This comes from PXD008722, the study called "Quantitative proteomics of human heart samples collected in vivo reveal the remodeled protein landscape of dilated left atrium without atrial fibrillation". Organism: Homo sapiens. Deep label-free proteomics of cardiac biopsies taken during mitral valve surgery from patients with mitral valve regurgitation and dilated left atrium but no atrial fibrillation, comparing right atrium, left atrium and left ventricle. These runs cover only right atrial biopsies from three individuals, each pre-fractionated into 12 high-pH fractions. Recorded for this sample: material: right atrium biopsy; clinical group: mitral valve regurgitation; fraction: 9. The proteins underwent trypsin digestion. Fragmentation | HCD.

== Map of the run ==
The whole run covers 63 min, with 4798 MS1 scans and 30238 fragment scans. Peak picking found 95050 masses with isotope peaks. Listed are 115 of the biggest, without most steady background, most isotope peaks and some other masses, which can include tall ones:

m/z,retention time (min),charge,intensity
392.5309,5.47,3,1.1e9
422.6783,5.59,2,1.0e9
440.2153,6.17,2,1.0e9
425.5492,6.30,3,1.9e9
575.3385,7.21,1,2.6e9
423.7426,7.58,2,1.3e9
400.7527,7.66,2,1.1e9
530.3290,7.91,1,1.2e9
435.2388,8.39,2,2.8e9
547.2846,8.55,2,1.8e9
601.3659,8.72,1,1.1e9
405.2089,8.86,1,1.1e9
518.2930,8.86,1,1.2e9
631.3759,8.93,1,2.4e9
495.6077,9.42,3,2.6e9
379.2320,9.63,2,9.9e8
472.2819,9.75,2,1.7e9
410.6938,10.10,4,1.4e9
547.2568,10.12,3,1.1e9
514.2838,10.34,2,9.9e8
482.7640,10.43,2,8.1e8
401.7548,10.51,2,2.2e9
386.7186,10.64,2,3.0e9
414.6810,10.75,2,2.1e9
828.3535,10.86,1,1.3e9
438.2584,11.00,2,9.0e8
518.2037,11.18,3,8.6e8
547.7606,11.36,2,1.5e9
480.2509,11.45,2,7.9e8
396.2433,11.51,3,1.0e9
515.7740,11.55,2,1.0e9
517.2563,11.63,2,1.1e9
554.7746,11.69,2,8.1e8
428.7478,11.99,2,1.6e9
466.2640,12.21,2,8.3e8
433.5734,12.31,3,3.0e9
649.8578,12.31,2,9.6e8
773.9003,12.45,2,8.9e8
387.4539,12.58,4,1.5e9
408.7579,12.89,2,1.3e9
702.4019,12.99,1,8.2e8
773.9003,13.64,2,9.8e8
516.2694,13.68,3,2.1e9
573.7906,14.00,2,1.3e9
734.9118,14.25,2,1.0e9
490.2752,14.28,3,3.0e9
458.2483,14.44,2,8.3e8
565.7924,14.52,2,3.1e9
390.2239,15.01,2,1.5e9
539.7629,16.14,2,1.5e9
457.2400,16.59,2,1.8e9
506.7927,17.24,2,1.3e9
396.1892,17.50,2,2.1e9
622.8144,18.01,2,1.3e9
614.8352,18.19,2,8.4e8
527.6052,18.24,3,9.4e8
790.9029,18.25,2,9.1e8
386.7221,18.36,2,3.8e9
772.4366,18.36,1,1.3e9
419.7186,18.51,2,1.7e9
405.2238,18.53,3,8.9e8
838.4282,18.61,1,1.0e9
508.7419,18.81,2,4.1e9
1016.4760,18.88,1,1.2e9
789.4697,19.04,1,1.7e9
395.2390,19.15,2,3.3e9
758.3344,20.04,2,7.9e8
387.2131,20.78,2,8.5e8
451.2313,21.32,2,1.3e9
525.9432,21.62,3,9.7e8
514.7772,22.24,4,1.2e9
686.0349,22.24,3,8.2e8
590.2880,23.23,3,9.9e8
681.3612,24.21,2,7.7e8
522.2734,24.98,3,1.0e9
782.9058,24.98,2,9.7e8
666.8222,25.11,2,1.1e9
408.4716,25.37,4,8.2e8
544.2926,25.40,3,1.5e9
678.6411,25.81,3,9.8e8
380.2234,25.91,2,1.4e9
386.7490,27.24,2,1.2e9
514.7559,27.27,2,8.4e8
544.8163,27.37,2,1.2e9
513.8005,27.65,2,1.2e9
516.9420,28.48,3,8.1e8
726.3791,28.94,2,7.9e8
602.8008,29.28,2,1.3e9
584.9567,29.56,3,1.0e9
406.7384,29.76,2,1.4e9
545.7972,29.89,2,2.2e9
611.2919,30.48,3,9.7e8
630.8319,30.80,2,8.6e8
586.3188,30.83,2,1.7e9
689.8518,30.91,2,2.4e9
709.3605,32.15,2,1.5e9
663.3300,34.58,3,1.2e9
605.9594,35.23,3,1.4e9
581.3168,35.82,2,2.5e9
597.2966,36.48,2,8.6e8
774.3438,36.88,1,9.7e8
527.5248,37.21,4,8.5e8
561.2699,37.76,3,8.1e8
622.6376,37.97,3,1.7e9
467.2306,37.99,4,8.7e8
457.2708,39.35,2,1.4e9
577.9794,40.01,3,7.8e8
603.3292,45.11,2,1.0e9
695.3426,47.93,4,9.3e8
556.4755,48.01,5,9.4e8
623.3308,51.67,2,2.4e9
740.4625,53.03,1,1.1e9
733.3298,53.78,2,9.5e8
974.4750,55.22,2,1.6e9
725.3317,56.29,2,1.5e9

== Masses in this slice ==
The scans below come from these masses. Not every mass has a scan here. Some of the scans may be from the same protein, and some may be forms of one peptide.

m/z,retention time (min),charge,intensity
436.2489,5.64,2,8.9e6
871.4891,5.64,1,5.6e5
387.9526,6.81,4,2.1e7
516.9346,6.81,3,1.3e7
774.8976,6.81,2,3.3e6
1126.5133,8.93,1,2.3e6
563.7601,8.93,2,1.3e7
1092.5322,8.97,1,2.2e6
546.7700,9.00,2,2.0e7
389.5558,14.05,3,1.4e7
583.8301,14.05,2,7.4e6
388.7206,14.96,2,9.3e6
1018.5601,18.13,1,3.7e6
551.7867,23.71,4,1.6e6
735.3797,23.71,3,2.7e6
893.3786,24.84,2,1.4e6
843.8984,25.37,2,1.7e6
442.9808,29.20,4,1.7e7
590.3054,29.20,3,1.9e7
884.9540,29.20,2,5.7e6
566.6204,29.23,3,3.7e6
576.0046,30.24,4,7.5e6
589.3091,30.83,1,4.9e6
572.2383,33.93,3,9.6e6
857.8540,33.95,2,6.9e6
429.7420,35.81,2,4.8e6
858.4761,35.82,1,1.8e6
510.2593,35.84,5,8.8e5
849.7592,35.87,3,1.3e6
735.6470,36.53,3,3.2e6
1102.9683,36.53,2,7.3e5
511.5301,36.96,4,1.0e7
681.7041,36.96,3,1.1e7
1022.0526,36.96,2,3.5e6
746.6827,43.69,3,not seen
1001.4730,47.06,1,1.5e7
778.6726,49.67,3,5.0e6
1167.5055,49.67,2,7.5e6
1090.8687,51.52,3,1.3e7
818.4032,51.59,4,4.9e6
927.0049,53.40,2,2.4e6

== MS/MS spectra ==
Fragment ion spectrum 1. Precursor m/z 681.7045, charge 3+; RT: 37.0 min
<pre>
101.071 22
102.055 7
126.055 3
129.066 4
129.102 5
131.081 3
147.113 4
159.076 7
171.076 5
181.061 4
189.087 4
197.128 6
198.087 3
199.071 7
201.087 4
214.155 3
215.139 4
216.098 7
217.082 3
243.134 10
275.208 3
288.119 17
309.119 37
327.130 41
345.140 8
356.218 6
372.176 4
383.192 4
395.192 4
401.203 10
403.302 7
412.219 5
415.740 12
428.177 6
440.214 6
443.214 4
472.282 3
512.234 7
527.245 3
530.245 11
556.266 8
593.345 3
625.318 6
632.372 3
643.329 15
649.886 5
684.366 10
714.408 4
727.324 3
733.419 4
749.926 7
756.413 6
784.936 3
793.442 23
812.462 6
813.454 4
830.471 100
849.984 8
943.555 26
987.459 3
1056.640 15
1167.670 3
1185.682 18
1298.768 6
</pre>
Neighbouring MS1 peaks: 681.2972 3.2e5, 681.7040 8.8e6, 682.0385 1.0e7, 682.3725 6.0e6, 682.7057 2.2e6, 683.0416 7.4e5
Explained peaks:
y1 +K	147.113
y2 +K	275.208
y3 +K	403.302
y5 +ND	632.372
y6 +T	733.419
y7 +P	830.471
y7++	415.740
y8 +L	943.555
y8++	472.282
y9 +L	1056.640
y10 +E	1185.682
y10++	593.345
y11 +I	1298.768
y11++	649.886
y12++ +E	714.408
y13++ +A	749.926
y14++ +S	793.442
y15++ +I	849.984
b2 +ES	217.082
b3 +Q	345.140
b9	987.459
y1-H2O	129.102
y7-H2O	812.462
y10-H2O	1167.670
y14-NH3++	784.936
b2-H2O	199.071
b3-H2O	327.130
b4-H2O	440.214
b5-H2O	527.245
b7-H2O	727.324
a1	102.055
a2	189.087
internal SA-CO	131.081
internal SA	159.076
internal SQ-H2O	198.087
internal AE	201.087
internal EI-CO	215.139
internal SQ	216.098
internal EI	243.134
internal SAE	288.119
internal IEL	356.218
internal EIE	372.176
internal ISAE	401.203
internal PTND	428.177
internal AEIE	443.214
internal PTNDKK	684.366
imm Q	101.071
Rank 1: ESQISAEIELLPTNDKKK
Posterior probability: 99%
Source protein: AP-2 complex subunit mu (AP2M1, Q96CW1)

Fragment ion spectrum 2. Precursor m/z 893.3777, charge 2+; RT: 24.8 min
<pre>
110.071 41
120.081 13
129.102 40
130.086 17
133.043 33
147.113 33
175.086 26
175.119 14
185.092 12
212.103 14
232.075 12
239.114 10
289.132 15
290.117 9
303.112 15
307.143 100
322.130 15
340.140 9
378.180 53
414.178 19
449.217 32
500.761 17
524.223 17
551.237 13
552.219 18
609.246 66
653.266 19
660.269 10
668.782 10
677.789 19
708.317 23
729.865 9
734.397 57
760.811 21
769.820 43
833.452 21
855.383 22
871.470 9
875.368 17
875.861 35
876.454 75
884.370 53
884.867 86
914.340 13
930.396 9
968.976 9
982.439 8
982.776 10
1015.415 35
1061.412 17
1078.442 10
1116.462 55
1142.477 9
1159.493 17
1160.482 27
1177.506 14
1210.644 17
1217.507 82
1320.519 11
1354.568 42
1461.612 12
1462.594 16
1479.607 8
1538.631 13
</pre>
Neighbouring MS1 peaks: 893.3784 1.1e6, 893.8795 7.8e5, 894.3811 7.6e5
Explained peaks:
y1 +K	147.113
y2 +C[Carbamidomethyl]	307.143
y3 +A	378.180
y4 +A	449.217
y5 +C[Carbamidomethyl]	609.246
y6 +V	708.317
y7 +F	855.383
y8 +C[Carbamidomethyl]	1015.415
y9 +T	1116.462
y10 +T	1217.507
y11 +H	1354.568
y11++	677.789
b8	1078.442
b9 +V	1177.506
b12 +C[Carbamidomethyl]AA	1479.607
y1-H2O	129.102
y1-NH3	130.086
y2-H2O	289.132
y2-NH3	290.117
y11-H2O++	668.782
y12-H2O	1538.631
y12-H2O++	769.820
b2-H2O	212.103
b3-H2O	414.178
b4-H2O	551.237
b4-NH3	552.219
b5-NH3	653.266
b7-NH3	914.340
b8-NH3	1061.412
b9-H2O	1159.493
b9-NH3	1160.482
b10-NH3	1320.519
b10-H2O++	660.269
b12-H2O	1461.612
b12-NH3	1462.594
precursor-H2O++	884.370
precursor-NH3++	884.867
internal C[Carbamidomethyl]A	232.075
internal HT	239.114
internal C[Carbamidomethyl]AA	303.112
internal W[Oxidation]H	340.140
imm H	110.071
imm F	120.081
imm C(cam)	133.043
Rank 1: QTW[Oxidation]HTTC[Carbamidomethyl]FVC[Carbamidomethyl]AAC[Carbamidomethyl]K
Posterior probability: 75%
Other contenders: another sequence or form 25%
Source protein: LIM domain-binding protein 3 (LDB3, O75112), if the peptide is right

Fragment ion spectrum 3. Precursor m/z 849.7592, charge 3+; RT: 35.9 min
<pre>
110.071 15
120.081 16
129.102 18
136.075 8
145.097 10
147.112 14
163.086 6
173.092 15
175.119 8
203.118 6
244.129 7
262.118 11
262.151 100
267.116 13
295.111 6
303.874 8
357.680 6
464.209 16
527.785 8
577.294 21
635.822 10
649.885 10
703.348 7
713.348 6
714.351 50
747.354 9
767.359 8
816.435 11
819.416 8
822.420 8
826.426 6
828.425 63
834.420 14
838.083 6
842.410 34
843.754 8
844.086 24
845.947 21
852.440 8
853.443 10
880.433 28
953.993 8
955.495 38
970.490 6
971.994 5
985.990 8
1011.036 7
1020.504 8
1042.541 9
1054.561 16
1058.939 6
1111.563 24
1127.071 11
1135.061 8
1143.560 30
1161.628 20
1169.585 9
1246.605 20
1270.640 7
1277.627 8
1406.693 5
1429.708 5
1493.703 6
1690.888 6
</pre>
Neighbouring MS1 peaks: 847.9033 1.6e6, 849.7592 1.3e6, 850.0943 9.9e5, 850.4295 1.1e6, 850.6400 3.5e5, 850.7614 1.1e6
Explained peaks:
y1 +R	175.119
y2 +S	262.151
y4 +SD	464.209
y5 +L	577.294
y6 +H	714.351
y6++	357.680
y7 +Q	842.410
y8 +L	955.495
y9 +V	1054.561
y9++	527.785
y10 +D	1169.585
y11 +T	1270.640
y11++	635.822
y15++	834.420
y20++	1127.071
b2 +M[Oxidation]F	295.111
b7	880.433
b11	1277.627
b13 +TD	1493.703
b13++	747.354
b17++	985.990
b18++ +L	1042.541
b20++ +SD	1143.560
b6-CH4SO	703.348
b7-CH4SO	816.435
b13-CH4SO	1429.708
a2	267.116
a7	852.440
precursor-CH4SO+++	828.425
precursor-H2O+++	843.754
precursor-NH3+++	844.086
internal KD	244.129
internal FN	262.118
imm H	110.071
imm F	120.081
Rank 1: M[Oxidation]FNTTRIPGKDTDVLQHLSDSR
Posterior probability: 99%
Source protein: Carnitine O-palmitoyltransferase 1, muscle isoform (CPT1B, Q92523)

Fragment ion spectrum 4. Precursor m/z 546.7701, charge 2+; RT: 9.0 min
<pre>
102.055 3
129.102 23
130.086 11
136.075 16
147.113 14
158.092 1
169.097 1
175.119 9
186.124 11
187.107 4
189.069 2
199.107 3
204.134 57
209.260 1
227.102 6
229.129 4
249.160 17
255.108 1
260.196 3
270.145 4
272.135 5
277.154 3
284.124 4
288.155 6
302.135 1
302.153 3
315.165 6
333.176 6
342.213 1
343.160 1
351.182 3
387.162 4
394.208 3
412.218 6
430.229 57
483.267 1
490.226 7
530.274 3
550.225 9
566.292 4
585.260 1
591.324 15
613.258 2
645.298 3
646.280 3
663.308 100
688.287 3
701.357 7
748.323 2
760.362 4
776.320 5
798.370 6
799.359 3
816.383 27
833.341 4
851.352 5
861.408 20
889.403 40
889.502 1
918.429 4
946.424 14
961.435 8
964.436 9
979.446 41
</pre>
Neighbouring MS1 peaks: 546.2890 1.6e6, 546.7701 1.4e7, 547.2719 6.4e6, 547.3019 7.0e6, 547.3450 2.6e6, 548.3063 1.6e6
Explained peaks:
y1 +K	147.113
y2 +G	204.134
y3 +E	333.176
y4 +P	430.229
y6 +RD	701.357
y6++	351.182
y7 +D	816.383
y8 +Y	979.446
y8++	490.226
b2 +IY	277.154
b5 +DRD	663.308
b6 +P	760.362
b7 +E	889.403
b8 +G	946.424
y1-H2O	129.102
y1-NH3	130.086
y2-H2O	186.124
y2-NH3	187.107
y3-H2O	315.165
y4-H2O	412.218
y7-H2O	798.370
y7-NH3	799.359
y8-H2O	961.435
b4-H2O	530.274
b5-H2O	645.298
b5-NH3	646.280
a2	249.160
a7	861.408
a8	918.429
internal PE-CO	199.107
internal PE	227.102
internal DR	272.135
internal PEG	284.124
internal DRD	387.162
internal YDRD	550.225
imm E	102.055
imm Y	136.075
Rank 1: IYDRDPEGK
Posterior probability: 99%
Source protein: Cysteine-rich protein 2 (CRIP2, P52943)

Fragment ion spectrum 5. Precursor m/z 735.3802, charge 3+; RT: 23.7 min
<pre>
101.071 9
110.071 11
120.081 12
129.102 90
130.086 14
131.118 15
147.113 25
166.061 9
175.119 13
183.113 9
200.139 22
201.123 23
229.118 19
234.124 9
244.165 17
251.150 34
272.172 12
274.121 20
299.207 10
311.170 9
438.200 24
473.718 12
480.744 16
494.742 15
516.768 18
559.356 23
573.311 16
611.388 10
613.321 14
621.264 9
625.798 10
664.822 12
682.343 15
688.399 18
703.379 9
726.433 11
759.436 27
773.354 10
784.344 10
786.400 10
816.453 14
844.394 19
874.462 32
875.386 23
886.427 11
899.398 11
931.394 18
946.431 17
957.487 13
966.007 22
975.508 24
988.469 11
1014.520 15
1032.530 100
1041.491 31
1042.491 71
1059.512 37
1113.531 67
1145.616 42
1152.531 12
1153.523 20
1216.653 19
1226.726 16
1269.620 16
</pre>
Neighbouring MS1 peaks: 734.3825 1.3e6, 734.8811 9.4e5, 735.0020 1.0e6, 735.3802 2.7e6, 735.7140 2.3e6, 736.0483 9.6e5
Explained peaks:
y1 +K	147.113
y5	559.356
y6 +E	688.399
y7 +A	759.436
y8 +D	874.462
y9 +T	975.508
y10 +G	1032.530
y10++	516.768
y11 +L	1145.616
y11++	573.311
y12 +A	1216.653
y18++	966.007
b2 +LC[Carbamidomethyl]	274.121
b7	875.386
b7++	438.200
b8 +L	988.469
b8++	494.742
b9 +A	1059.512
y1-H2O	129.102
y1-NH3	130.086
y10-H2O	1014.520
b9-NH3	1042.491
internal DL-CO	201.123
internal DL	229.118
imm Q	101.071
Rank 1: LC[Carbamidomethyl]KTEQDLALGTDAEGQKVK
Posterior probability: 99%
Source protein: Syntaxin-binding protein 3 (STXBP3, O00186)

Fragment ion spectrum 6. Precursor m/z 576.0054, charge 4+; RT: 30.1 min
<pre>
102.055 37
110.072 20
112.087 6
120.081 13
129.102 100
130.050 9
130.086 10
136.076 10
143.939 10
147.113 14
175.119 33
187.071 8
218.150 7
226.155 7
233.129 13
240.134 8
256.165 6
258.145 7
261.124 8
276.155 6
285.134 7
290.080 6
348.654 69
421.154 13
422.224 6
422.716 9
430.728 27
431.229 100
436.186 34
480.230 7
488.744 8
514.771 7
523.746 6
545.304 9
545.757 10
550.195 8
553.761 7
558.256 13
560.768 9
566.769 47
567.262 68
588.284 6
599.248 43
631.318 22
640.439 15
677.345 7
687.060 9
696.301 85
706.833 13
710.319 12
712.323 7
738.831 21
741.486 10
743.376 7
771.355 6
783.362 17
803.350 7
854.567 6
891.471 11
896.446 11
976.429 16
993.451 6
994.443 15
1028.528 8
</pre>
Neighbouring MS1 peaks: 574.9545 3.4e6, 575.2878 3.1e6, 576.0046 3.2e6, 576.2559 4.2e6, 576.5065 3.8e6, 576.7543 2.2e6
Explained peaks:
y1 +K	147.113
y2 +E	276.155
y3 +C[Carbamidomethyl]	436.186
y4 +Y	599.248
y5 +P	696.301
y5++	348.654
b2 +KP	226.155
b6	631.318
b8 +LF	891.471
b9 +H	1028.528
b9++	514.771
b10++ +M[Oxidation]	588.284
b12++ +ED	710.319
b13++ +G	738.831
b14++ +E	803.350
y1-H2O	129.102
y1-NH3	130.086
y2-H2O	258.145
internal PYC[Carbamidomethyl]	421.154
internal EPYC[Carbamidomethyl]	550.195
imm E	102.055
imm H	110.072
imm F	120.081
imm Y	136.076
Rank 1: KPFGNSLFHM[Oxidation]EDGEPYC[Carbamidomethyl]EK
Posterior probability: 99%
Source protein: LIM domain-binding protein 3 (LDB3, O75112)

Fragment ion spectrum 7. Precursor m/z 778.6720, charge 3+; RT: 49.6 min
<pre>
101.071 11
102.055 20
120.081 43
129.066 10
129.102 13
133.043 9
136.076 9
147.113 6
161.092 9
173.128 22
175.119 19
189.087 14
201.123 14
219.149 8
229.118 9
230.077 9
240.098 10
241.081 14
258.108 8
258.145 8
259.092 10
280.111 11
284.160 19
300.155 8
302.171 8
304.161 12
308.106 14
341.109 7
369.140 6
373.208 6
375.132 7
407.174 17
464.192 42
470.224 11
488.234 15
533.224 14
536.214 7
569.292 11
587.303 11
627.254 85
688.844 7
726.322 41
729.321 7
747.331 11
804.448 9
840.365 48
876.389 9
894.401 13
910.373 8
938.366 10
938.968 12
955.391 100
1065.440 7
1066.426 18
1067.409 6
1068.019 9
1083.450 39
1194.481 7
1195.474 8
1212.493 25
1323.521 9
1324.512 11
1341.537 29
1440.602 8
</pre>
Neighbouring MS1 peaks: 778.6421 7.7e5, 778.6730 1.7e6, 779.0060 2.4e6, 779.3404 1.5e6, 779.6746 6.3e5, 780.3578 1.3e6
Explained peaks:
y1 +R	175.119
y2 +E	304.161
y3 +C[Carbamidomethyl]	464.192
y4 +Y	627.254
y5 +V	726.322
y6 +N	840.365
y7 +N[Deamidated]	955.391
y8 +Q	1083.450
y9 +E	1212.493
y10 +E	1341.537
y11 +V	1440.602
b2 +TS	189.087
b3 +L	302.171
b4 +A	373.208
b5 +D	488.234
b6 +V	587.303
b7 +C[Carbamidomethyl]	747.331
b8 +F	894.401
y7-NH3	938.366
y8-H2O	1065.440
y8-NH3	1066.426
y8-H2O++	533.224
y9-H2O	1194.481
y9-NH3	1195.474
y10-H2O	1323.521
y10-NH3	1324.512
b3-H2O	284.160
b5-H2O	470.224
b6-H2O	569.292
b7-H2O	729.321
b8-H2O	876.389
a2	161.092
internal SL-CO	173.128
internal SL	201.123
internal VE	229.118
internal N[Deamidated]N	230.077
internal EQ-H2O	240.098
internal EE-H2O	241.081
internal EQ	258.108
internal EE	259.092
internal C[Carbamidomethyl]F-CO	280.111
internal LAD	300.155
internal C[Carbamidomethyl]F	308.106
internal DVC[Carbamidomethyl]	375.132
internal VC[Carbamidomethyl]F	407.174
internal C[Carbamidomethyl]FVE	536.214
imm Q	101.071
imm E	102.055
imm F	120.081
imm C(cam)	133.043
imm Y	136.076
Rank 1: TSLADVC[Carbamidomethyl]FVEEQN[Deamidated]NVYC[Carbamidomethyl]ER
Posterior probability: 95%
Source protein: LIM domain-binding protein 3 (LDB3, O75112)

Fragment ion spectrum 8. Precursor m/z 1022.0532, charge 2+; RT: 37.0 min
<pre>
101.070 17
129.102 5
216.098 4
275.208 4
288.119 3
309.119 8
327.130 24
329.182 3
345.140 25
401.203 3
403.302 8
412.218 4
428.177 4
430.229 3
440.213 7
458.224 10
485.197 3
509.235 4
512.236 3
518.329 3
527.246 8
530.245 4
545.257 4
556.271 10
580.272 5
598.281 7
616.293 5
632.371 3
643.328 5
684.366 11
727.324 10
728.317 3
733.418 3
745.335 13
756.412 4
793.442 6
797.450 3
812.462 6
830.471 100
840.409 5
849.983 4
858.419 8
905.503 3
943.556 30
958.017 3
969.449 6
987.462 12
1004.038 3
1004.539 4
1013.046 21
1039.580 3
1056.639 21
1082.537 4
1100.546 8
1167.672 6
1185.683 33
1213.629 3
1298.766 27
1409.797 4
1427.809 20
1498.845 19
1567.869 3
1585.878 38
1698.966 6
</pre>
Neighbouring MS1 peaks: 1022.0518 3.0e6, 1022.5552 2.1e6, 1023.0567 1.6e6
The same neutral mass as scan 1, in a different charge state and at about the same time. Shared peaks include scan 1's y6, y7, y8, y9, y10, y11, y14++ and y15++.
Explained peaks:
y2 +KK	275.208
y3 +K	403.302
y4 +D	518.329
y5 +N	632.371
y6 +T	733.418
y7 +P	830.471
y8 +L	943.556
y9 +L	1056.639
y10 +E	1185.683
y11 +I	1298.766
y12 +E	1427.809
y13 +A	1498.845
y14 +S	1585.878
y14++	793.442
y15 +I	1698.966
y15++	849.983
b3 +ESQ	345.140
b4 +I	458.224
b5 +S	545.257
b6 +A	616.293
b7 +E	745.335
b8 +I	858.419
b9 +E	987.462
b10 +L	1100.546
b11 +L	1213.629
y1-H2O	129.102
y7-H2O	812.462
y10-H2O	1167.672
y12-H2O	1409.797
y14-H2O	1567.869
y16-NH3++	905.503
b3-H2O	327.130
b4-H2O	440.213
b5-H2O	527.246
b6-H2O	598.281
b7-H2O	727.324
b8-H2O	840.409
b9-H2O	969.449
b10-H2O	1082.537
a4	430.229
precursor-H2O++	1013.046
internal SQ	216.098
internal SAE	288.119
internal SQI	329.182
internal ISAE	401.203
internal PTND	428.177
internal PTNDK	556.271
internal PTNDKK	684.366
imm Q	101.070
Rank 1: ESQISAEIELLPTNDKKK
Posterior probability: 99%
Source protein: AP-2 complex subunit mu (AP2M1, Q96CW1)

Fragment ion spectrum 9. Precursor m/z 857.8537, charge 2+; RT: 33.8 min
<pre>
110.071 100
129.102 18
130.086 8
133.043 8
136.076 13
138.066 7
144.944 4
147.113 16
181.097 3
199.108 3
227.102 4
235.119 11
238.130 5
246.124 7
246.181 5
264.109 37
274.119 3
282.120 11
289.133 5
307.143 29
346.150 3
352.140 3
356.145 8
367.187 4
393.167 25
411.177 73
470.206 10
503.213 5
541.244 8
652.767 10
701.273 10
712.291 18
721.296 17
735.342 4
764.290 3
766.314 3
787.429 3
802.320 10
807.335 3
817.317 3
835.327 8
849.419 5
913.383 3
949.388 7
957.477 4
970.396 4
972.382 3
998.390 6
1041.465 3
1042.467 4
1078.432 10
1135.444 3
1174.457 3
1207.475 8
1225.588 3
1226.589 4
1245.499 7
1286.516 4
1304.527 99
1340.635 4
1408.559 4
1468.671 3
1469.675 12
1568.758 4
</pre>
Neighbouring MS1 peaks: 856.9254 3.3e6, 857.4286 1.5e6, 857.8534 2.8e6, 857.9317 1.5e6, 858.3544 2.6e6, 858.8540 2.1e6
Explained peaks:
y1 +K	147.113
y2 +C[Carbamidomethyl]	307.143
y3 +Y	470.206
y4 +A	541.244
y5 +C[Carbamidomethyl]	701.273
y6 +T	802.320
y7 +F	949.388
y8 +E	1078.432
y9 +E	1207.475
y10 +P	1304.527
y10++	652.767
y11++ +H	721.296
b2 +SW	274.119
b3 +H	411.177
b6 +PEE	766.314
b7 +F	913.383
b9 +TC[Carbamidomethyl]	1174.457
b10 +A	1245.499
b11 +Y	1408.559
y1-H2O	129.102
y1-NH3	130.086
y2-H2O	289.133
y10-H2O	1286.516
y11-H2O++	712.291
b3-H2O	393.167
a2	246.124
internal PE-CO	199.108
internal PE	227.102
internal HP	235.119
internal PEE	356.145
internal PEEF	503.213
internal PEEFTC[Carbamidomethyl]	764.290
imm H	110.071
imm C(cam)	133.043
imm Y	136.076
Rank 1: SWHPEEFTC[Carbamidomethyl]AYC[Carbamidomethyl]K
Posterior probability: 99%
Source protein: LIM domain-binding protein 3 (LDB3, O75112)

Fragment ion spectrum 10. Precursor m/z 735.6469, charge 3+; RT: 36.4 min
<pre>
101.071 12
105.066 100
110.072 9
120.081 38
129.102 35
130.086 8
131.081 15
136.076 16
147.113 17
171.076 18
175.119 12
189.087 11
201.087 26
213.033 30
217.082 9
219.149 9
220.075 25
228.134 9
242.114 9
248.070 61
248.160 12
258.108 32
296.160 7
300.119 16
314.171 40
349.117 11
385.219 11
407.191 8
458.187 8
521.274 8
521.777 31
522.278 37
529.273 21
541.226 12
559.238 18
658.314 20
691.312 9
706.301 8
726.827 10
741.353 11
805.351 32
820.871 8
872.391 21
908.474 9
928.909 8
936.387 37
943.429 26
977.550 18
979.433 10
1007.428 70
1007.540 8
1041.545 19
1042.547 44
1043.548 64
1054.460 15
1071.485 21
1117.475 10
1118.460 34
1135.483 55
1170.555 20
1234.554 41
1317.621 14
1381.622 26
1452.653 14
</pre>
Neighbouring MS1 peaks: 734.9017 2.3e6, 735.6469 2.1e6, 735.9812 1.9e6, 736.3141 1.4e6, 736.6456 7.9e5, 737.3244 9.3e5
Explained peaks:
y1 +K	147.113
y2 +T	248.160
y3 +H	385.219
y5 +GS	529.273
y6 +E	658.314
y7 +M[Oxidation]	805.351
y8 +M	936.387
y9 +A	1007.428
y10 +Q	1135.483
y11 +V	1234.554
y12 +F	1381.622
y12++	691.312
y13 +A	1452.653
y13++	726.827
y15++ +ST	820.871
y17++ +SE	928.909
y18++ +T	979.433
b2 +SC[Carbamidomethyl]	248.070
b3 +T	349.117
y1-H2O	129.102
y1-NH3	130.086
y7-CH4SO	741.353
y8-CH4SO	872.391
y9-CH4SO	943.429
y10-CH4SO	1071.485
y10-H2O	1117.475
y10-NH3	1118.460
y10-H2O++	559.238
y11-CH4SO	1170.555
y12-CH4SO	1317.621
a2	220.075
internal TS-H2O	171.076
internal TS	189.087
internal SE	217.082
internal VQ	228.134
internal STAF	407.191
imm Q	101.071
imm H	110.072
imm F	120.081
Rank 1: SC[Carbamidomethyl]TSESTAFVQAMM[Oxidation]EGSHTK
Posterior probability: 98%
Source protein: Carnitine O-palmitoyltransferase 1, muscle isoform (CPT1B, Q92523)

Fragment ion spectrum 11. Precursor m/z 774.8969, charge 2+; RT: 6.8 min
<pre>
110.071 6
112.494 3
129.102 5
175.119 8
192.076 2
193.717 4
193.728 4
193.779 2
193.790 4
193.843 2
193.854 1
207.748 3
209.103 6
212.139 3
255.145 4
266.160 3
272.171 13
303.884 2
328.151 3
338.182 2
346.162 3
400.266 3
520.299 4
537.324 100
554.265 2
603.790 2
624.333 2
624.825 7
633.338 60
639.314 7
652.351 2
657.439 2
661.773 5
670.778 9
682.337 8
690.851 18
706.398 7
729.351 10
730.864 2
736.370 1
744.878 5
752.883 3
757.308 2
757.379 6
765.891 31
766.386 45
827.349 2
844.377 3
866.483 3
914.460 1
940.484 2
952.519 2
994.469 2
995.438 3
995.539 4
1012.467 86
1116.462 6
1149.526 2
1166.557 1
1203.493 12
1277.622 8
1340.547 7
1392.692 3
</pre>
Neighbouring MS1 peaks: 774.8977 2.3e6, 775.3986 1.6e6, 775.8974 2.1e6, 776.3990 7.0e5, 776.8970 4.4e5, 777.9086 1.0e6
Explained peaks:
y1 +R	175.119
y2 +P	272.171
y3 +K	400.266
y4 +H	537.324
y5 +D	652.351
y7 +TL	866.483
y10++ +NRE	633.338
y11++ +D	690.851
b5	554.265
b9	1012.467
b10 +H	1149.526
b11 +K	1277.622
b11++	639.314
y2-NH3	255.145
y4-NH3	520.299
y10-H2O++	624.333
y10-NH3++	624.825
y11-NH3++	682.337
y12-NH3++	730.864
b9-NH3	995.438
precursor-H2O++	765.891
precursor-NH3++	766.386
internal HK	266.160
imm H	110.071
Rank 1: APDNRETLDHKPR
Posterior probability: 99%
Source protein: Dolichyl-diphosphooligosaccharide--protein glycosyltransferase subunit STT3B (STT3B, Q8TCJ2)

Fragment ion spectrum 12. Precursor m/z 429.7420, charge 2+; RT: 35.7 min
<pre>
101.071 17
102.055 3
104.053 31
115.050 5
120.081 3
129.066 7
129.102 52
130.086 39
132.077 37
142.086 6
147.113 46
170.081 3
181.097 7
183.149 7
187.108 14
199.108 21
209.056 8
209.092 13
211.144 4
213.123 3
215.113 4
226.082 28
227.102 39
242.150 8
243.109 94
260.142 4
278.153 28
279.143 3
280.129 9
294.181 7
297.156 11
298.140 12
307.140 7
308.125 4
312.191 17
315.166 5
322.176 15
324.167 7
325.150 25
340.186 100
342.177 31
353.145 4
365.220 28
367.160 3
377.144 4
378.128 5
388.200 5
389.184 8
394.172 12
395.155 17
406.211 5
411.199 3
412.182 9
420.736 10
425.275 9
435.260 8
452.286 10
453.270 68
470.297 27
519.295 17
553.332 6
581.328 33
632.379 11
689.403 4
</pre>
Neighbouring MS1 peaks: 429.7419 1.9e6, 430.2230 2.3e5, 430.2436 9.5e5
Explained peaks:
y1 +K	147.113
y2 +C[Carbamidomethyl]	307.140
y3 +V	406.211
y4 +I	519.295
b2 +PI	211.144
b3 +E	340.186
b4 +I	453.270
y1-H2O	129.102
y1-NH3	130.086
y3-H2O	388.200
y3-NH3	389.184
b3-H2O	322.176
b4-H2O	435.260
a2	183.149
a3	312.191
a4	425.275
precursor-H2O++	420.736
imm E	102.055
Rank 1: PIEIVC[Carbamidomethyl]K
Posterior probability: 95%
Source protein: Acid-sensing ion channel 4 (ASIC4, Q96FT7)

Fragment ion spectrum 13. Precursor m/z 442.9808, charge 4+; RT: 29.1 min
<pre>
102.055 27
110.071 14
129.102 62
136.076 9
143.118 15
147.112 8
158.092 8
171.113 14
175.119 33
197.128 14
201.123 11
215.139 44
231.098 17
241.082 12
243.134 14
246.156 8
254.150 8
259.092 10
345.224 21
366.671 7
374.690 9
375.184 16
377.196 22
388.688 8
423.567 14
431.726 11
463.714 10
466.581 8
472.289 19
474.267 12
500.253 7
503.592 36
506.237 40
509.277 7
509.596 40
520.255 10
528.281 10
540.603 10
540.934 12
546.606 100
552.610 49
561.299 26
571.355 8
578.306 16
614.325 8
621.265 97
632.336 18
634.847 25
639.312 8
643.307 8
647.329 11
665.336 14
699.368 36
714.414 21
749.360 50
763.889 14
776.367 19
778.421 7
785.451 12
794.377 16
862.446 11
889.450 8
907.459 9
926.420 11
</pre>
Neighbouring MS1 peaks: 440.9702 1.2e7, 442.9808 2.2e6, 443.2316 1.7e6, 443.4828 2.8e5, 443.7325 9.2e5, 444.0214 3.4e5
Explained peaks:
y1 +R	175.119
y2 +A	246.156
y3 +M	377.196
y4 +E	506.237
y5 +D	621.265
y6 +K	749.360
y6++	375.184
y7 +L	862.446
y7++	431.726
y8++ +H	500.253
y9++ +R	578.306
y10++ +I	634.847
y10+++	423.567
y11++ +E	699.368
y11+++	466.581
y12++ +E	763.889
y12+++	509.596
y13+++ +E	552.610
b2 +LE	243.134
b7	907.459
b10++ +LKD	632.336
y1-NH3	158.092
y6-NH3++	366.671
b7-H2O	889.450
a2	215.139
internal EE-CO	231.098
internal EE-H2O	241.082
internal EE	259.092
imm E	102.055
imm H	110.071
Rank 1: LEEEIRHLKDEMAR
Posterior probability: 99%
Source protein: Desmin (DES, P17661)

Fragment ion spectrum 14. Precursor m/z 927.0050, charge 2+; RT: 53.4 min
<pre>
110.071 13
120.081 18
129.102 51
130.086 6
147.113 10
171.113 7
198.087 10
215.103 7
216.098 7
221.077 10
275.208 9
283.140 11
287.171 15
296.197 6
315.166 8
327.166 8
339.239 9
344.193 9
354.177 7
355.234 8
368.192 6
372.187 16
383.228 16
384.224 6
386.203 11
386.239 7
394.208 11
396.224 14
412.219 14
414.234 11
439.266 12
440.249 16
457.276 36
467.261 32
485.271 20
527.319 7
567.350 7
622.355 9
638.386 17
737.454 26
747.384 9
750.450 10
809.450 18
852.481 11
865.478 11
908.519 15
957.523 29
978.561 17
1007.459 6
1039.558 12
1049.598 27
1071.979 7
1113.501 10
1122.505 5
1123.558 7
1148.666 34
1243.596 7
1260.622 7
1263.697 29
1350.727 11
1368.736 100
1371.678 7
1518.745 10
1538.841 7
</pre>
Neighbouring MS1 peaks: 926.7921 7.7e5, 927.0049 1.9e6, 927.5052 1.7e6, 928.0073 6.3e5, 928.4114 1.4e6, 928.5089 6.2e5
Explained peaks:
y2 +DS	221.077
y7	747.384
y9 +PI	957.523
y14	1368.736
y16 +GL	1538.841
b3 +ASG	216.098
b4 +V	315.166
b5 +G	372.187
b6 +L	485.271
y14-H2O	1350.727
b3-H2O	198.087
b5-H2O	354.177
b6-H2O	467.261
b19-H2O++	865.478
a4	287.171
a5	344.193
a6	457.276
internal PIK	339.239
internal PGGSL	412.219
internal PIKDL	567.350
internal PIKDLA	638.386
Rank 1: ASGVGLPGGSLPIKDLAVDS
Posterior probability: 90%
Source protein: LIM domain-binding protein 3 (LDB3, O75112)

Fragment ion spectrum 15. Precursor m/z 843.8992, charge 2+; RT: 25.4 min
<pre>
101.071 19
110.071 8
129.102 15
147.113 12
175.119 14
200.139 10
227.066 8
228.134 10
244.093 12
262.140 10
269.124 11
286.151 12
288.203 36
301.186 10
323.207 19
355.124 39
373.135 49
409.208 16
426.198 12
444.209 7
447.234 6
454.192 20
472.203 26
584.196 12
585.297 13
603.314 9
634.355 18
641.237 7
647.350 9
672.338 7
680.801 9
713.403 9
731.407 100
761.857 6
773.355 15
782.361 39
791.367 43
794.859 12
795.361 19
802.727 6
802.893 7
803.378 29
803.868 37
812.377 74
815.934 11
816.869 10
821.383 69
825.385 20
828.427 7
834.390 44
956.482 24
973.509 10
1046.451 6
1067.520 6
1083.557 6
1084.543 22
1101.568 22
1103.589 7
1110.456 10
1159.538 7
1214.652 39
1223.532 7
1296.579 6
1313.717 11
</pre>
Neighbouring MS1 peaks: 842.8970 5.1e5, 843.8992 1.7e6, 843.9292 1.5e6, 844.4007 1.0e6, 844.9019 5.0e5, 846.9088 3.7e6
Explained peaks:
y1 +K	147.113
y9	1110.456
y10 +L	1223.532
y11++ +H	680.801
b2 +QV	228.134
y1-H2O	129.102
y9-CH4SO	1046.451
y10-CH4SO	1159.538
b4-NH3	447.234
b10-H2O	1101.568
a1	101.071
a2	200.139
imm H	110.071
Rank 1: QVVHLNLAEDC[Carbamidomethyl]M[Oxidation]NK
Posterior probability: 90%
Source protein: Syntaxin-binding protein 3 (STXBP3, O00186)
Another precursor seems to contribute: EDQVLQQNPPKFDK/2 at m/z 843.43, with y2 262.140, b3 373.135, y3 409.208, b4 472.203, y5 634.355, y6 731.407, y8 973.509, y10 1214.652, y11 1313.717

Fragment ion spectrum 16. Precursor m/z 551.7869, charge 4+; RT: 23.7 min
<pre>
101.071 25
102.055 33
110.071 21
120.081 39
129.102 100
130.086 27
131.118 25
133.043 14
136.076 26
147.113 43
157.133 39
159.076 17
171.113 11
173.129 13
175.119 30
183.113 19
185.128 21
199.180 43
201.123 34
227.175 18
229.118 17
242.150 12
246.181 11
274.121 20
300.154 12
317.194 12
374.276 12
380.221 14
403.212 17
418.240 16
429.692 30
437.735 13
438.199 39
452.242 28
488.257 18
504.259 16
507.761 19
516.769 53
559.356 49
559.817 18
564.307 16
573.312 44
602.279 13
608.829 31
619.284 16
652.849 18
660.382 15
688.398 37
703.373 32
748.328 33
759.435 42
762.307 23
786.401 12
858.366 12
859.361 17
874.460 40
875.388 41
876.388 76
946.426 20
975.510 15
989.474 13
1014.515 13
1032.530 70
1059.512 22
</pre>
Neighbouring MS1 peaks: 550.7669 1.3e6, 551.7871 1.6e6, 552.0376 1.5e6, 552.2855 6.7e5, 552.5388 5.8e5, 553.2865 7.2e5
The same neutral mass as scan 5, at another charge and at about the same time. Recurring here: that scan's y5, y6, y7, y8, y9, y10, y10++ and y11++.
Explained peaks:
y1 +K	147.113
y2 +V	246.181
y3 +K	374.276
y5 +GQ	559.356
y6 +E	688.398
y7 +A	759.435
y7++	380.221
y8 +D	874.460
y8++	437.735
y9 +T	975.510
y9++	488.257
y10 +G	1032.530
y10++	516.769
y11++ +L	573.312
y12++ +A	608.829
b2 +LC[Carbamidomethyl]	274.121
b7	875.388
b7++	438.199
b9 +LA	1059.512
y1-H2O	129.102
y1-NH3	130.086
y10-H2O	1014.515
y10-H2O++	507.761
y11-H2O++	564.307
b7-NH3	858.366
internal LA-CO	157.133
internal GT	159.076
internal LG	171.113
internal LA	185.128
internal DL-CO	201.123
internal DL	229.118
internal ALG	242.150
internal DLA	300.154
imm Q	101.071
imm E	102.055
imm C(cam)	133.043
Rank 1: LC[Carbamidomethyl]KTEQDLALGTDAEGQKVK
Posterior probability: 99%
Source protein: Syntaxin-binding protein 3 (STXBP3, O00186)

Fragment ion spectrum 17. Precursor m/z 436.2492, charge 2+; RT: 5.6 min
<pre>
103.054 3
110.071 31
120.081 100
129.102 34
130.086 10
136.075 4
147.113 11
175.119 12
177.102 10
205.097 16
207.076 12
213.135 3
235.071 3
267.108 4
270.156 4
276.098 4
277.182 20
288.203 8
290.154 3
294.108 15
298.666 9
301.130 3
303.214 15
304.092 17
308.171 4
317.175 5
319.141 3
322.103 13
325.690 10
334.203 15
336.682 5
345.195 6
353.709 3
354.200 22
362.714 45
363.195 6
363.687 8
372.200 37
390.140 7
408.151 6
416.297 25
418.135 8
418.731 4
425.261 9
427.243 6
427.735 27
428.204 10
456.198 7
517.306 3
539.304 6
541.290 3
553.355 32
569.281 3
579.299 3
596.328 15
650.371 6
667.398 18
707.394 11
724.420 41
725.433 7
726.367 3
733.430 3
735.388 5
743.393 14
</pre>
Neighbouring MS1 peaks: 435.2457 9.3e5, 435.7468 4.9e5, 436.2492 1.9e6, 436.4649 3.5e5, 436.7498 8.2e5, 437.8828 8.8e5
Explained peaks:
y1 +K	147.113
y2 +R	303.214
y3 +I	416.297
y4 +H	553.355
y4++	277.182
y5 +N	667.398
y5++	334.203
y6 +G	724.420
y6++	362.714
b2 +FG	205.097
b3 +N	319.141
b4 +H	456.198
b5 +I	569.281
b6++ +R	363.195
y1-H2O	129.102
y1-NH3	130.086
y5-NH3	650.371
y5-NH3++	325.690
y6-NH3	707.394
y6-NH3++	354.200
b3-H2O	301.130
a2	177.102
a4	428.204
a5	541.290
precursor-H2O++	427.243
precursor-NH3++	427.735
imm H	110.071
imm F	120.081
Rank 1: FGNHIRK
Posterior probability: 99%
Source protein: Carnitine O-palmitoyltransferase 1, muscle isoform (CPT1B, Q92523)

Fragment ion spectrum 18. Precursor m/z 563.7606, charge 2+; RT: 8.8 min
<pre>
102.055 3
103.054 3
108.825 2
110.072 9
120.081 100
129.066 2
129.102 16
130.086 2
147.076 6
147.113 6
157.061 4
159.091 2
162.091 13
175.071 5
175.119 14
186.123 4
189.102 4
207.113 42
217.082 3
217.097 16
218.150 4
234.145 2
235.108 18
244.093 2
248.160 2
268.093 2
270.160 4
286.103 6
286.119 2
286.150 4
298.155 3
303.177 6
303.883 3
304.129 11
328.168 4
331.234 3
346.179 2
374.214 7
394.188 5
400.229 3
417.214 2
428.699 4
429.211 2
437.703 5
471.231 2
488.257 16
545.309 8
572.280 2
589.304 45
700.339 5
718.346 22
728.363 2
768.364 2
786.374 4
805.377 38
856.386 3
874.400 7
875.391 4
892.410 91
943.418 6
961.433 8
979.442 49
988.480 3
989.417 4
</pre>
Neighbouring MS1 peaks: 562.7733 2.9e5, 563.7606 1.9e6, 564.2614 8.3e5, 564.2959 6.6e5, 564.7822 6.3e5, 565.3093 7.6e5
Explained peaks:
y1 +R	175.119
y2 +Q	303.177
y3 +A	374.214
y4 +N	488.257
y5 +T	589.304
y6 +E	718.346
y7 +S	805.377
y8 +S	892.410
y9 +S	979.442
b2 +FS	235.108
y2-NH3	286.150
y4-NH3	471.231
y5-NH3	572.280
y6-H2O	700.339
y7-H2O++	394.188
y8-H2O	874.400
y8-NH3	875.391
y8-H2O++	437.703
y9-H2O	961.433
b2-H2O	217.097
b3-H2O	304.129
a2	207.113
internal SS-CO	147.076
internal SS-H2O	157.061
internal SS	175.071
internal SE	217.082
imm E	102.055
imm F	120.081
Rank 1: FSSSETNAQR
Posterior probability: 99%
Source protein: Carnitine O-palmitoyltransferase 1, muscle isoform (CPT1B, Q92523)

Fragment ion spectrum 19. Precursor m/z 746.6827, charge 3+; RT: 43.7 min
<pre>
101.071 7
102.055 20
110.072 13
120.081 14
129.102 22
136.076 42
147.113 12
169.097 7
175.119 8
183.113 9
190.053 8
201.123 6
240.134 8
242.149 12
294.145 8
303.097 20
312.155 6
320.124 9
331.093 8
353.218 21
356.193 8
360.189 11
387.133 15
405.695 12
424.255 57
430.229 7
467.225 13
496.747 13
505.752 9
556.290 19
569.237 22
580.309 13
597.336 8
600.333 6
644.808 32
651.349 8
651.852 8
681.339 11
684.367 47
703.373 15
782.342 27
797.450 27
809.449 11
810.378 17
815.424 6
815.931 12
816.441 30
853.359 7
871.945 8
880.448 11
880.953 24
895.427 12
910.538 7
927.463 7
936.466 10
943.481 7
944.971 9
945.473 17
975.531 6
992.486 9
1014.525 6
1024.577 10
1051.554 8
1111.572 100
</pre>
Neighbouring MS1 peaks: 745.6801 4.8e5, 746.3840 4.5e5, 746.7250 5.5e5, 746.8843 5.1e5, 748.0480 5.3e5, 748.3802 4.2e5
Explained peaks:
y1 +K	147.113
y6	703.373
b1 +[Acetyl]-M[Oxidation]	190.053
y1-H2O	129.102
imm E	102.055
Rank 1: [Acetyl]-M[Oxidation]DNSGKEAEAM[Oxidation]ALLAEAERK
Posterior probability: 60%
Other contenders: another sequence or form 40%
Source protein: Alpha-soluble NSF attachment protein (NAPA, P54920), if the peptide is right

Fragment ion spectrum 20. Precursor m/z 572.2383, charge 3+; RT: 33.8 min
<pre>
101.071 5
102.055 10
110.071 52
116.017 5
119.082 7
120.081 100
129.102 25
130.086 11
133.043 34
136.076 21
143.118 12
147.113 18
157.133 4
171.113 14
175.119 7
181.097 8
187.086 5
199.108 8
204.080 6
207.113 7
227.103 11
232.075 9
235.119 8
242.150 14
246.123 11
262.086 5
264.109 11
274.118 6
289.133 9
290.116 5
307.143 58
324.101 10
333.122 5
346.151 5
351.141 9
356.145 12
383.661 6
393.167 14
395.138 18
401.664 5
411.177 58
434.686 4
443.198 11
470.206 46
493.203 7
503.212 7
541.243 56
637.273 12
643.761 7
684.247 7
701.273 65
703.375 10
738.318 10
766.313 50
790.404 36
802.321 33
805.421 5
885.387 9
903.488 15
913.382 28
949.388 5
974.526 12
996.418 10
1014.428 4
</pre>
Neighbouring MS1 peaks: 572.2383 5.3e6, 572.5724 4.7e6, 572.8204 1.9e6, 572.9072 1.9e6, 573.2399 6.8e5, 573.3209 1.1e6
Same neutral mass as scan 9, in a different charge state and at about the same time. Shared peaks include scan 9's b7, y1, y2, y3, y4, y5, y6 and y7.
Explained peaks:
y1 +K	147.113
y2 +C[Carbamidomethyl]	307.143
y3 +Y	470.206
y4 +A	541.243
y5 +C[Carbamidomethyl]	701.273
y5++	351.141
y6 +T	802.321
y6++	401.664
y7 +F	949.388
b2 +SW	274.118
b3 +H	411.177
b5 +PE	637.273
b6 +E	766.313
b6++	383.661
b7 +F	913.382
b8 +T	1014.428
y1-H2O	129.102
y1-NH3	130.086
y2-H2O	289.133
y2-NH3	290.116
y5-NH3	684.247
y10-H2O++	643.761
b3-H2O	393.167
b8-H2O	996.418
a2	246.123
a6	738.318
a7	885.387
internal PE-CO	199.108
internal C[Carbamidomethyl]A-CO	204.080
internal PE	227.103
internal C[Carbamidomethyl]A	232.075
internal HP	235.119
internal TC[Carbamidomethyl]	262.086
internal YC[Carbamidomethyl]	324.101
internal TC[Carbamidomethyl]A	333.122
internal PEE	356.145
internal C[Carbamidomethyl]AY	395.138
internal HPEE	493.203
internal PEEF	503.212
imm E	102.055
imm H	110.071
imm F	120.081
imm C(cam)	133.043
imm Y	136.076
Rank 1: SWHPEEFTC[Carbamidomethyl]AYC[Carbamidomethyl]K
Posterior probability: 99%
Source protein: LIM domain-binding protein 3 (LDB3, O75112)

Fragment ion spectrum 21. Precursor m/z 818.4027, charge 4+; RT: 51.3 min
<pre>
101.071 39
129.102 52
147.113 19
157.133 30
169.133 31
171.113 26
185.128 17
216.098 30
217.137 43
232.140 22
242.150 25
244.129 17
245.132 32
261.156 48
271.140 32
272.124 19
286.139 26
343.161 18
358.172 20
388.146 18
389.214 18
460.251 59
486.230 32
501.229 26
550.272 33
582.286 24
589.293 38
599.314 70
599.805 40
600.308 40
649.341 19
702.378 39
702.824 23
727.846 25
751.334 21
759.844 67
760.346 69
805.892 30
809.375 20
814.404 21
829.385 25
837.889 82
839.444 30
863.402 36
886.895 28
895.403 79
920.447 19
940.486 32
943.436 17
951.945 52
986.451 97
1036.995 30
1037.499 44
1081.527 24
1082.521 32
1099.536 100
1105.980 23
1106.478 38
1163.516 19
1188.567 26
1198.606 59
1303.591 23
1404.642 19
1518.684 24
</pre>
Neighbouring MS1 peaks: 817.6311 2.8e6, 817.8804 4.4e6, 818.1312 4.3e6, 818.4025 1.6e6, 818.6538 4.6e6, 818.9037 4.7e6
Explained peaks:
y1 +K	147.113
y2 +N	261.156
y3 +Q	389.214
y4 +A	460.251
y5 +E	589.293
y6 +L	702.378
y7 +H	839.444
y8 +T	940.486
y10 +TM[Oxidation]	1188.567
y11 +D	1303.591
y12 +T	1404.642
y12++	702.824
y13 +N	1518.684
y13++	759.844
y14++ +V	809.375
y15++ +G	837.889
y16++ +D	895.403
y17++ +I	951.945
y19++ +VA	1036.995
b3 +AAQ	271.140
b4 +S	358.172
b5 +Q	486.230
b6 +L	599.314
b8 +SQ	814.404
b10 +GD	986.451
b11 +L	1099.536
b12 +V	1198.606
y1-H2O	129.102
y2-NH3	244.129
y13-CH4SO++	727.846
y13-NH3++	751.334
y15-CH4SO++	805.892
y16-CH4SO++	863.402
y16-NH3++	886.895
y17-NH3++	943.436
b6-NH3	582.286
b11-H2O	1081.527
internal AI-CO	157.133
internal VA	171.113
internal AI	185.128
internal QS	216.098
internal QL	242.150
internal DGV	272.124
internal GDL	286.139
internal SQGD	388.146
imm Q	101.071
y13++ 13C	760.346
y19++ 13C	1037.499
b11-H2O 13C	1082.521
Rank 1: AAQSQLSQGDLVVAIDGVNTDTM[Oxidation]THLEAQNK
Posterior probability: 99%
Source protein: LIM domain-binding protein 3 (LDB3, O75112)

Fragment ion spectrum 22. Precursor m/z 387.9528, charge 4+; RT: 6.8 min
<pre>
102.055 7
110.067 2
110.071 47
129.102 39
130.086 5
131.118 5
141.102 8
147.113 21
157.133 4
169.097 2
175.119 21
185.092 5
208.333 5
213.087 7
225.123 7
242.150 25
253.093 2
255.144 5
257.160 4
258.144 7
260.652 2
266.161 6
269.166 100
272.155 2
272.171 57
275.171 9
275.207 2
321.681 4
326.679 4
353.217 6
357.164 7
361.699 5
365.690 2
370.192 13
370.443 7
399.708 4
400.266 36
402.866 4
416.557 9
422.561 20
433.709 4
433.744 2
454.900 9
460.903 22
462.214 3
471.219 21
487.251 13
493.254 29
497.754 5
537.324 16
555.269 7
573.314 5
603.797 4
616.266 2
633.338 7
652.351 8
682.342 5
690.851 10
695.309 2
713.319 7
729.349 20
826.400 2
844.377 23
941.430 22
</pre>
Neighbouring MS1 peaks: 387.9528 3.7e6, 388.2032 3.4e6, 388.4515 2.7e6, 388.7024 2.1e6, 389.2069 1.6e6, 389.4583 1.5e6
Same neutral mass as scan 11, at another charge and at about the same time. Shared peaks include that scan's y1, y2, y3, y4, y5, y10++ and y11++.
Explained peaks:
y1 +R	175.119
y2 +P	272.171
y3 +K	400.266
y4 +H	537.324
y4++	269.166
y5 +D	652.351
y5++	326.679
y7++ +TL	433.744
y10++ +NRE	633.338
y10+++	422.561
y11++ +D	690.851
y11+++	460.903
y12+++ +P	493.254
y12++++	370.192
b2 +AP	169.097
y2-NH3	255.144
y4-NH3++	260.652
y11-NH3++	682.342
a2	141.102
internal PD-CO	185.092
internal PD	213.087
internal DH	253.093
internal HK	266.161
internal PDNRET	713.319
imm E	102.055
imm H	110.071
y12++++ 13C	370.443
Rank 1: APDNRETLDHKPR
Posterior probability: 99%
Source protein: Dolichyl-diphosphooligosaccharide--protein glycosyltransferase subunit STT3B (STT3B, Q8TCJ2)

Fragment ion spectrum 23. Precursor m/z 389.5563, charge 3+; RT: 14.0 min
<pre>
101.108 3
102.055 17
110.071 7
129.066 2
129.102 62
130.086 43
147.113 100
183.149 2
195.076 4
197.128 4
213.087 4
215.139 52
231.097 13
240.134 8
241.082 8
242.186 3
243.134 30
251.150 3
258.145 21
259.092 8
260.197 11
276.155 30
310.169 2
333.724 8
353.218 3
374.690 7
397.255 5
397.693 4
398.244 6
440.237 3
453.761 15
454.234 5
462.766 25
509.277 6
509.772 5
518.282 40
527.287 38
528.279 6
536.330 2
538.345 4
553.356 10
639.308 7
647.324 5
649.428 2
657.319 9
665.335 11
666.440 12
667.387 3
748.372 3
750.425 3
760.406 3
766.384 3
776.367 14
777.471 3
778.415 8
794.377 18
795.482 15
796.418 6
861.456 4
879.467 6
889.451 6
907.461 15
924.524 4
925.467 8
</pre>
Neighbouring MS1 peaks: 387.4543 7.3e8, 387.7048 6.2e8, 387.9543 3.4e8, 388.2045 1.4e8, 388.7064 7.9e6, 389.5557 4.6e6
Against scan 13, this peptide measures about 602.25 Da lighter. Recurring here: that scan's b2 and b7. Moved by the same mass, divided by the ion's charge: scan 13's y6 to 147.113 (y1 here), y7 to 260.197 (y2 here), y10++ to 333.724 (y5++ here), y11++ to 398.244 (y6++ here), y12++ to 462.766 (y7++ here).
Explained peaks:
y1 +K	147.113
y2 +L	260.197
y3 +H	397.255
y4 +R	553.356
y5 +I	666.440
y5++	333.724
y6 +E	795.482
y6++	398.244
y7 +E	924.524
y7++	462.766
y8++ +E	527.287
b2 +LE	243.134
b7	907.461
b7++	454.234
y1-H2O	129.102
y1-NH3	130.086
y2-H2O	242.186
y4-NH3	536.330
y6-H2O	777.471
y7-H2O++	453.761
y8-H2O++	518.282
b7-H2O	889.451
a2	215.139
a7	879.467
internal EE-CO	231.097
internal EE-H2O	241.082
internal HL	251.150
internal EE	259.092
internal EEIR	528.279
imm K	101.108
imm E	102.055
imm H	110.071
Rank 1: LEEEIRHLK
Posterior probability: 99%
Source protein: Desmin (DES, P17661)

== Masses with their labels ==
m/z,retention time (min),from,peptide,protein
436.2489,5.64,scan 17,FGNHIRK,CPT1B
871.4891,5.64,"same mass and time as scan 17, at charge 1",FGNHIRK,CPT1B
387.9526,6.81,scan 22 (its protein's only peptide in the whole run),APDNRETLDHKPR,STT3B (rests on one peptide)
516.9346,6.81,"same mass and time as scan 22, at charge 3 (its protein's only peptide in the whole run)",APDNRETLDHKPR,STT3B (rests on one peptide)
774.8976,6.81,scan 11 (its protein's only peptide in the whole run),APDNRETLDHKPR,STT3B (rests on one peptide)
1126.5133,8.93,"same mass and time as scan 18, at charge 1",FSSSETNAQR,CPT1B
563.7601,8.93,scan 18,FSSSETNAQR,CPT1B
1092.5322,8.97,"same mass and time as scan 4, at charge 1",IYDRDPEGK,CRIP2
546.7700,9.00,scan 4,IYDRDPEGK,CRIP2
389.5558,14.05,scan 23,LEEEIRHLK,DES
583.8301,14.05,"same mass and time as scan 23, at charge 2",LEEEIRHLK,DES
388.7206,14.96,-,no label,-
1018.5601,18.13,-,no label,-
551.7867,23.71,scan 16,LC[Carbamidomethyl]KTEQDLALGTDAEGQKVK,STXBP3
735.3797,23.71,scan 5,LC[Carbamidomethyl]KTEQDLALGTDAEGQKVK,STXBP3
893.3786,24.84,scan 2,QTW[Oxidation]HTTC[Carbamidomethyl]FVC[Carbamidomethyl]AAC[Carbamidomethyl]K (uncertain),"LDB3, if the peptide is right"
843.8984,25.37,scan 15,QVVHLNLAEDC[Carbamidomethyl]M[Oxidation]NK,STXBP3
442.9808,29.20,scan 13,LEEEIRHLKDEMAR,DES
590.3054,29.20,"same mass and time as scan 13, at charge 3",LEEEIRHLKDEMAR,DES
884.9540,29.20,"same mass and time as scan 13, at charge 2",LEEEIRHLKDEMAR,DES
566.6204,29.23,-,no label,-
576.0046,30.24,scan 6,KPFGNSLFHM[Oxidation]EDGEPYC[Carbamidomethyl]EK,LDB3
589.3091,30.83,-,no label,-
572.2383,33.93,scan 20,SWHPEEFTC[Carbamidomethyl]AYC[Carbamidomethyl]K,LDB3
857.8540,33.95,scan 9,SWHPEEFTC[Carbamidomethyl]AYC[Carbamidomethyl]K,LDB3
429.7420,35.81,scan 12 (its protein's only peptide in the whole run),PIEIVC[Carbamidomethyl]K,ASIC4 (rests on one peptide)
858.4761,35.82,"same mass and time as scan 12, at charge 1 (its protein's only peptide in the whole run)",PIEIVC[Carbamidomethyl]K,ASIC4 (rests on one peptide)
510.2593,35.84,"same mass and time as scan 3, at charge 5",M[Oxidation]FNTTRIPGKDTDVLQHLSDSR,CPT1B
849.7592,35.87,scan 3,M[Oxidation]FNTTRIPGKDTDVLQHLSDSR,CPT1B
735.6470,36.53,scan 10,SC[Carbamidomethyl]TSESTAFVQAMM[Oxidation]EGSHTK,CPT1B
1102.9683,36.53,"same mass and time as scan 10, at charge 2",SC[Carbamidomethyl]TSESTAFVQAMM[Oxidation]EGSHTK,CPT1B
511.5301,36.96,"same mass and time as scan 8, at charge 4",ESQISAEIELLPTNDKKK,AP2M1
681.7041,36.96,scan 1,ESQISAEIELLPTNDKKK,AP2M1
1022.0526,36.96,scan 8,ESQISAEIELLPTNDKKK,AP2M1
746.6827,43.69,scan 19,[Acetyl]-M[Oxidation]DNSGKEAEAM[Oxidation]ALLAEAERK (uncertain),"NAPA, if the peptide is right"
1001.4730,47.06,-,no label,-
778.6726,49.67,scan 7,TSLADVC[Carbamidomethyl]FVEEQN[Deamidated]NVYC[Carbamidomethyl]ER,LDB3
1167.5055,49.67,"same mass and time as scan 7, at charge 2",TSLADVC[Carbamidomethyl]FVEEQN[Deamidated]NVYC[Carbamidomethyl]ER,LDB3
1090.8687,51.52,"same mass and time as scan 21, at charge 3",AAQSQLSQGDLVVAIDGVNTDTM[Oxidation]THLEAQNK,LDB3
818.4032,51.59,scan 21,AAQSQLSQGDLVVAIDGVNTDTM[Oxidation]THLEAQNK,LDB3
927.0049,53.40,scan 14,ASGVGLPGGSLPIKDLAVDS,LDB3

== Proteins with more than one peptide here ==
- Scans 3, 10, 17 and 18: 4 peptides of Carnitine O-palmitoyltransferase 1, muscle isoform (CPT1B, Q92523). These scans cover residues 312-333, 607-626 and 740-756 of its 772 residues.
- Scans 5, 15 and 16: 2 peptides of Syntaxin-binding protein 3 (STXBP3, O00186). These scans cover residues 344-357 and 365-384 of its 592 residues.
- Scans 6, 7, 9, 14, 20 and 21: 5 peptides of LIM domain-binding protein 3 (LDB3, O75112). These scans cover residues 38-68, 222-241, 569-600 and 641-659 of its 727 residues. Scan 2 may belong here too.
- Scans 13 and 23: 2 peptides of Desmin (DES, P17661). These scans cover residues 370-383 of its 470 residues.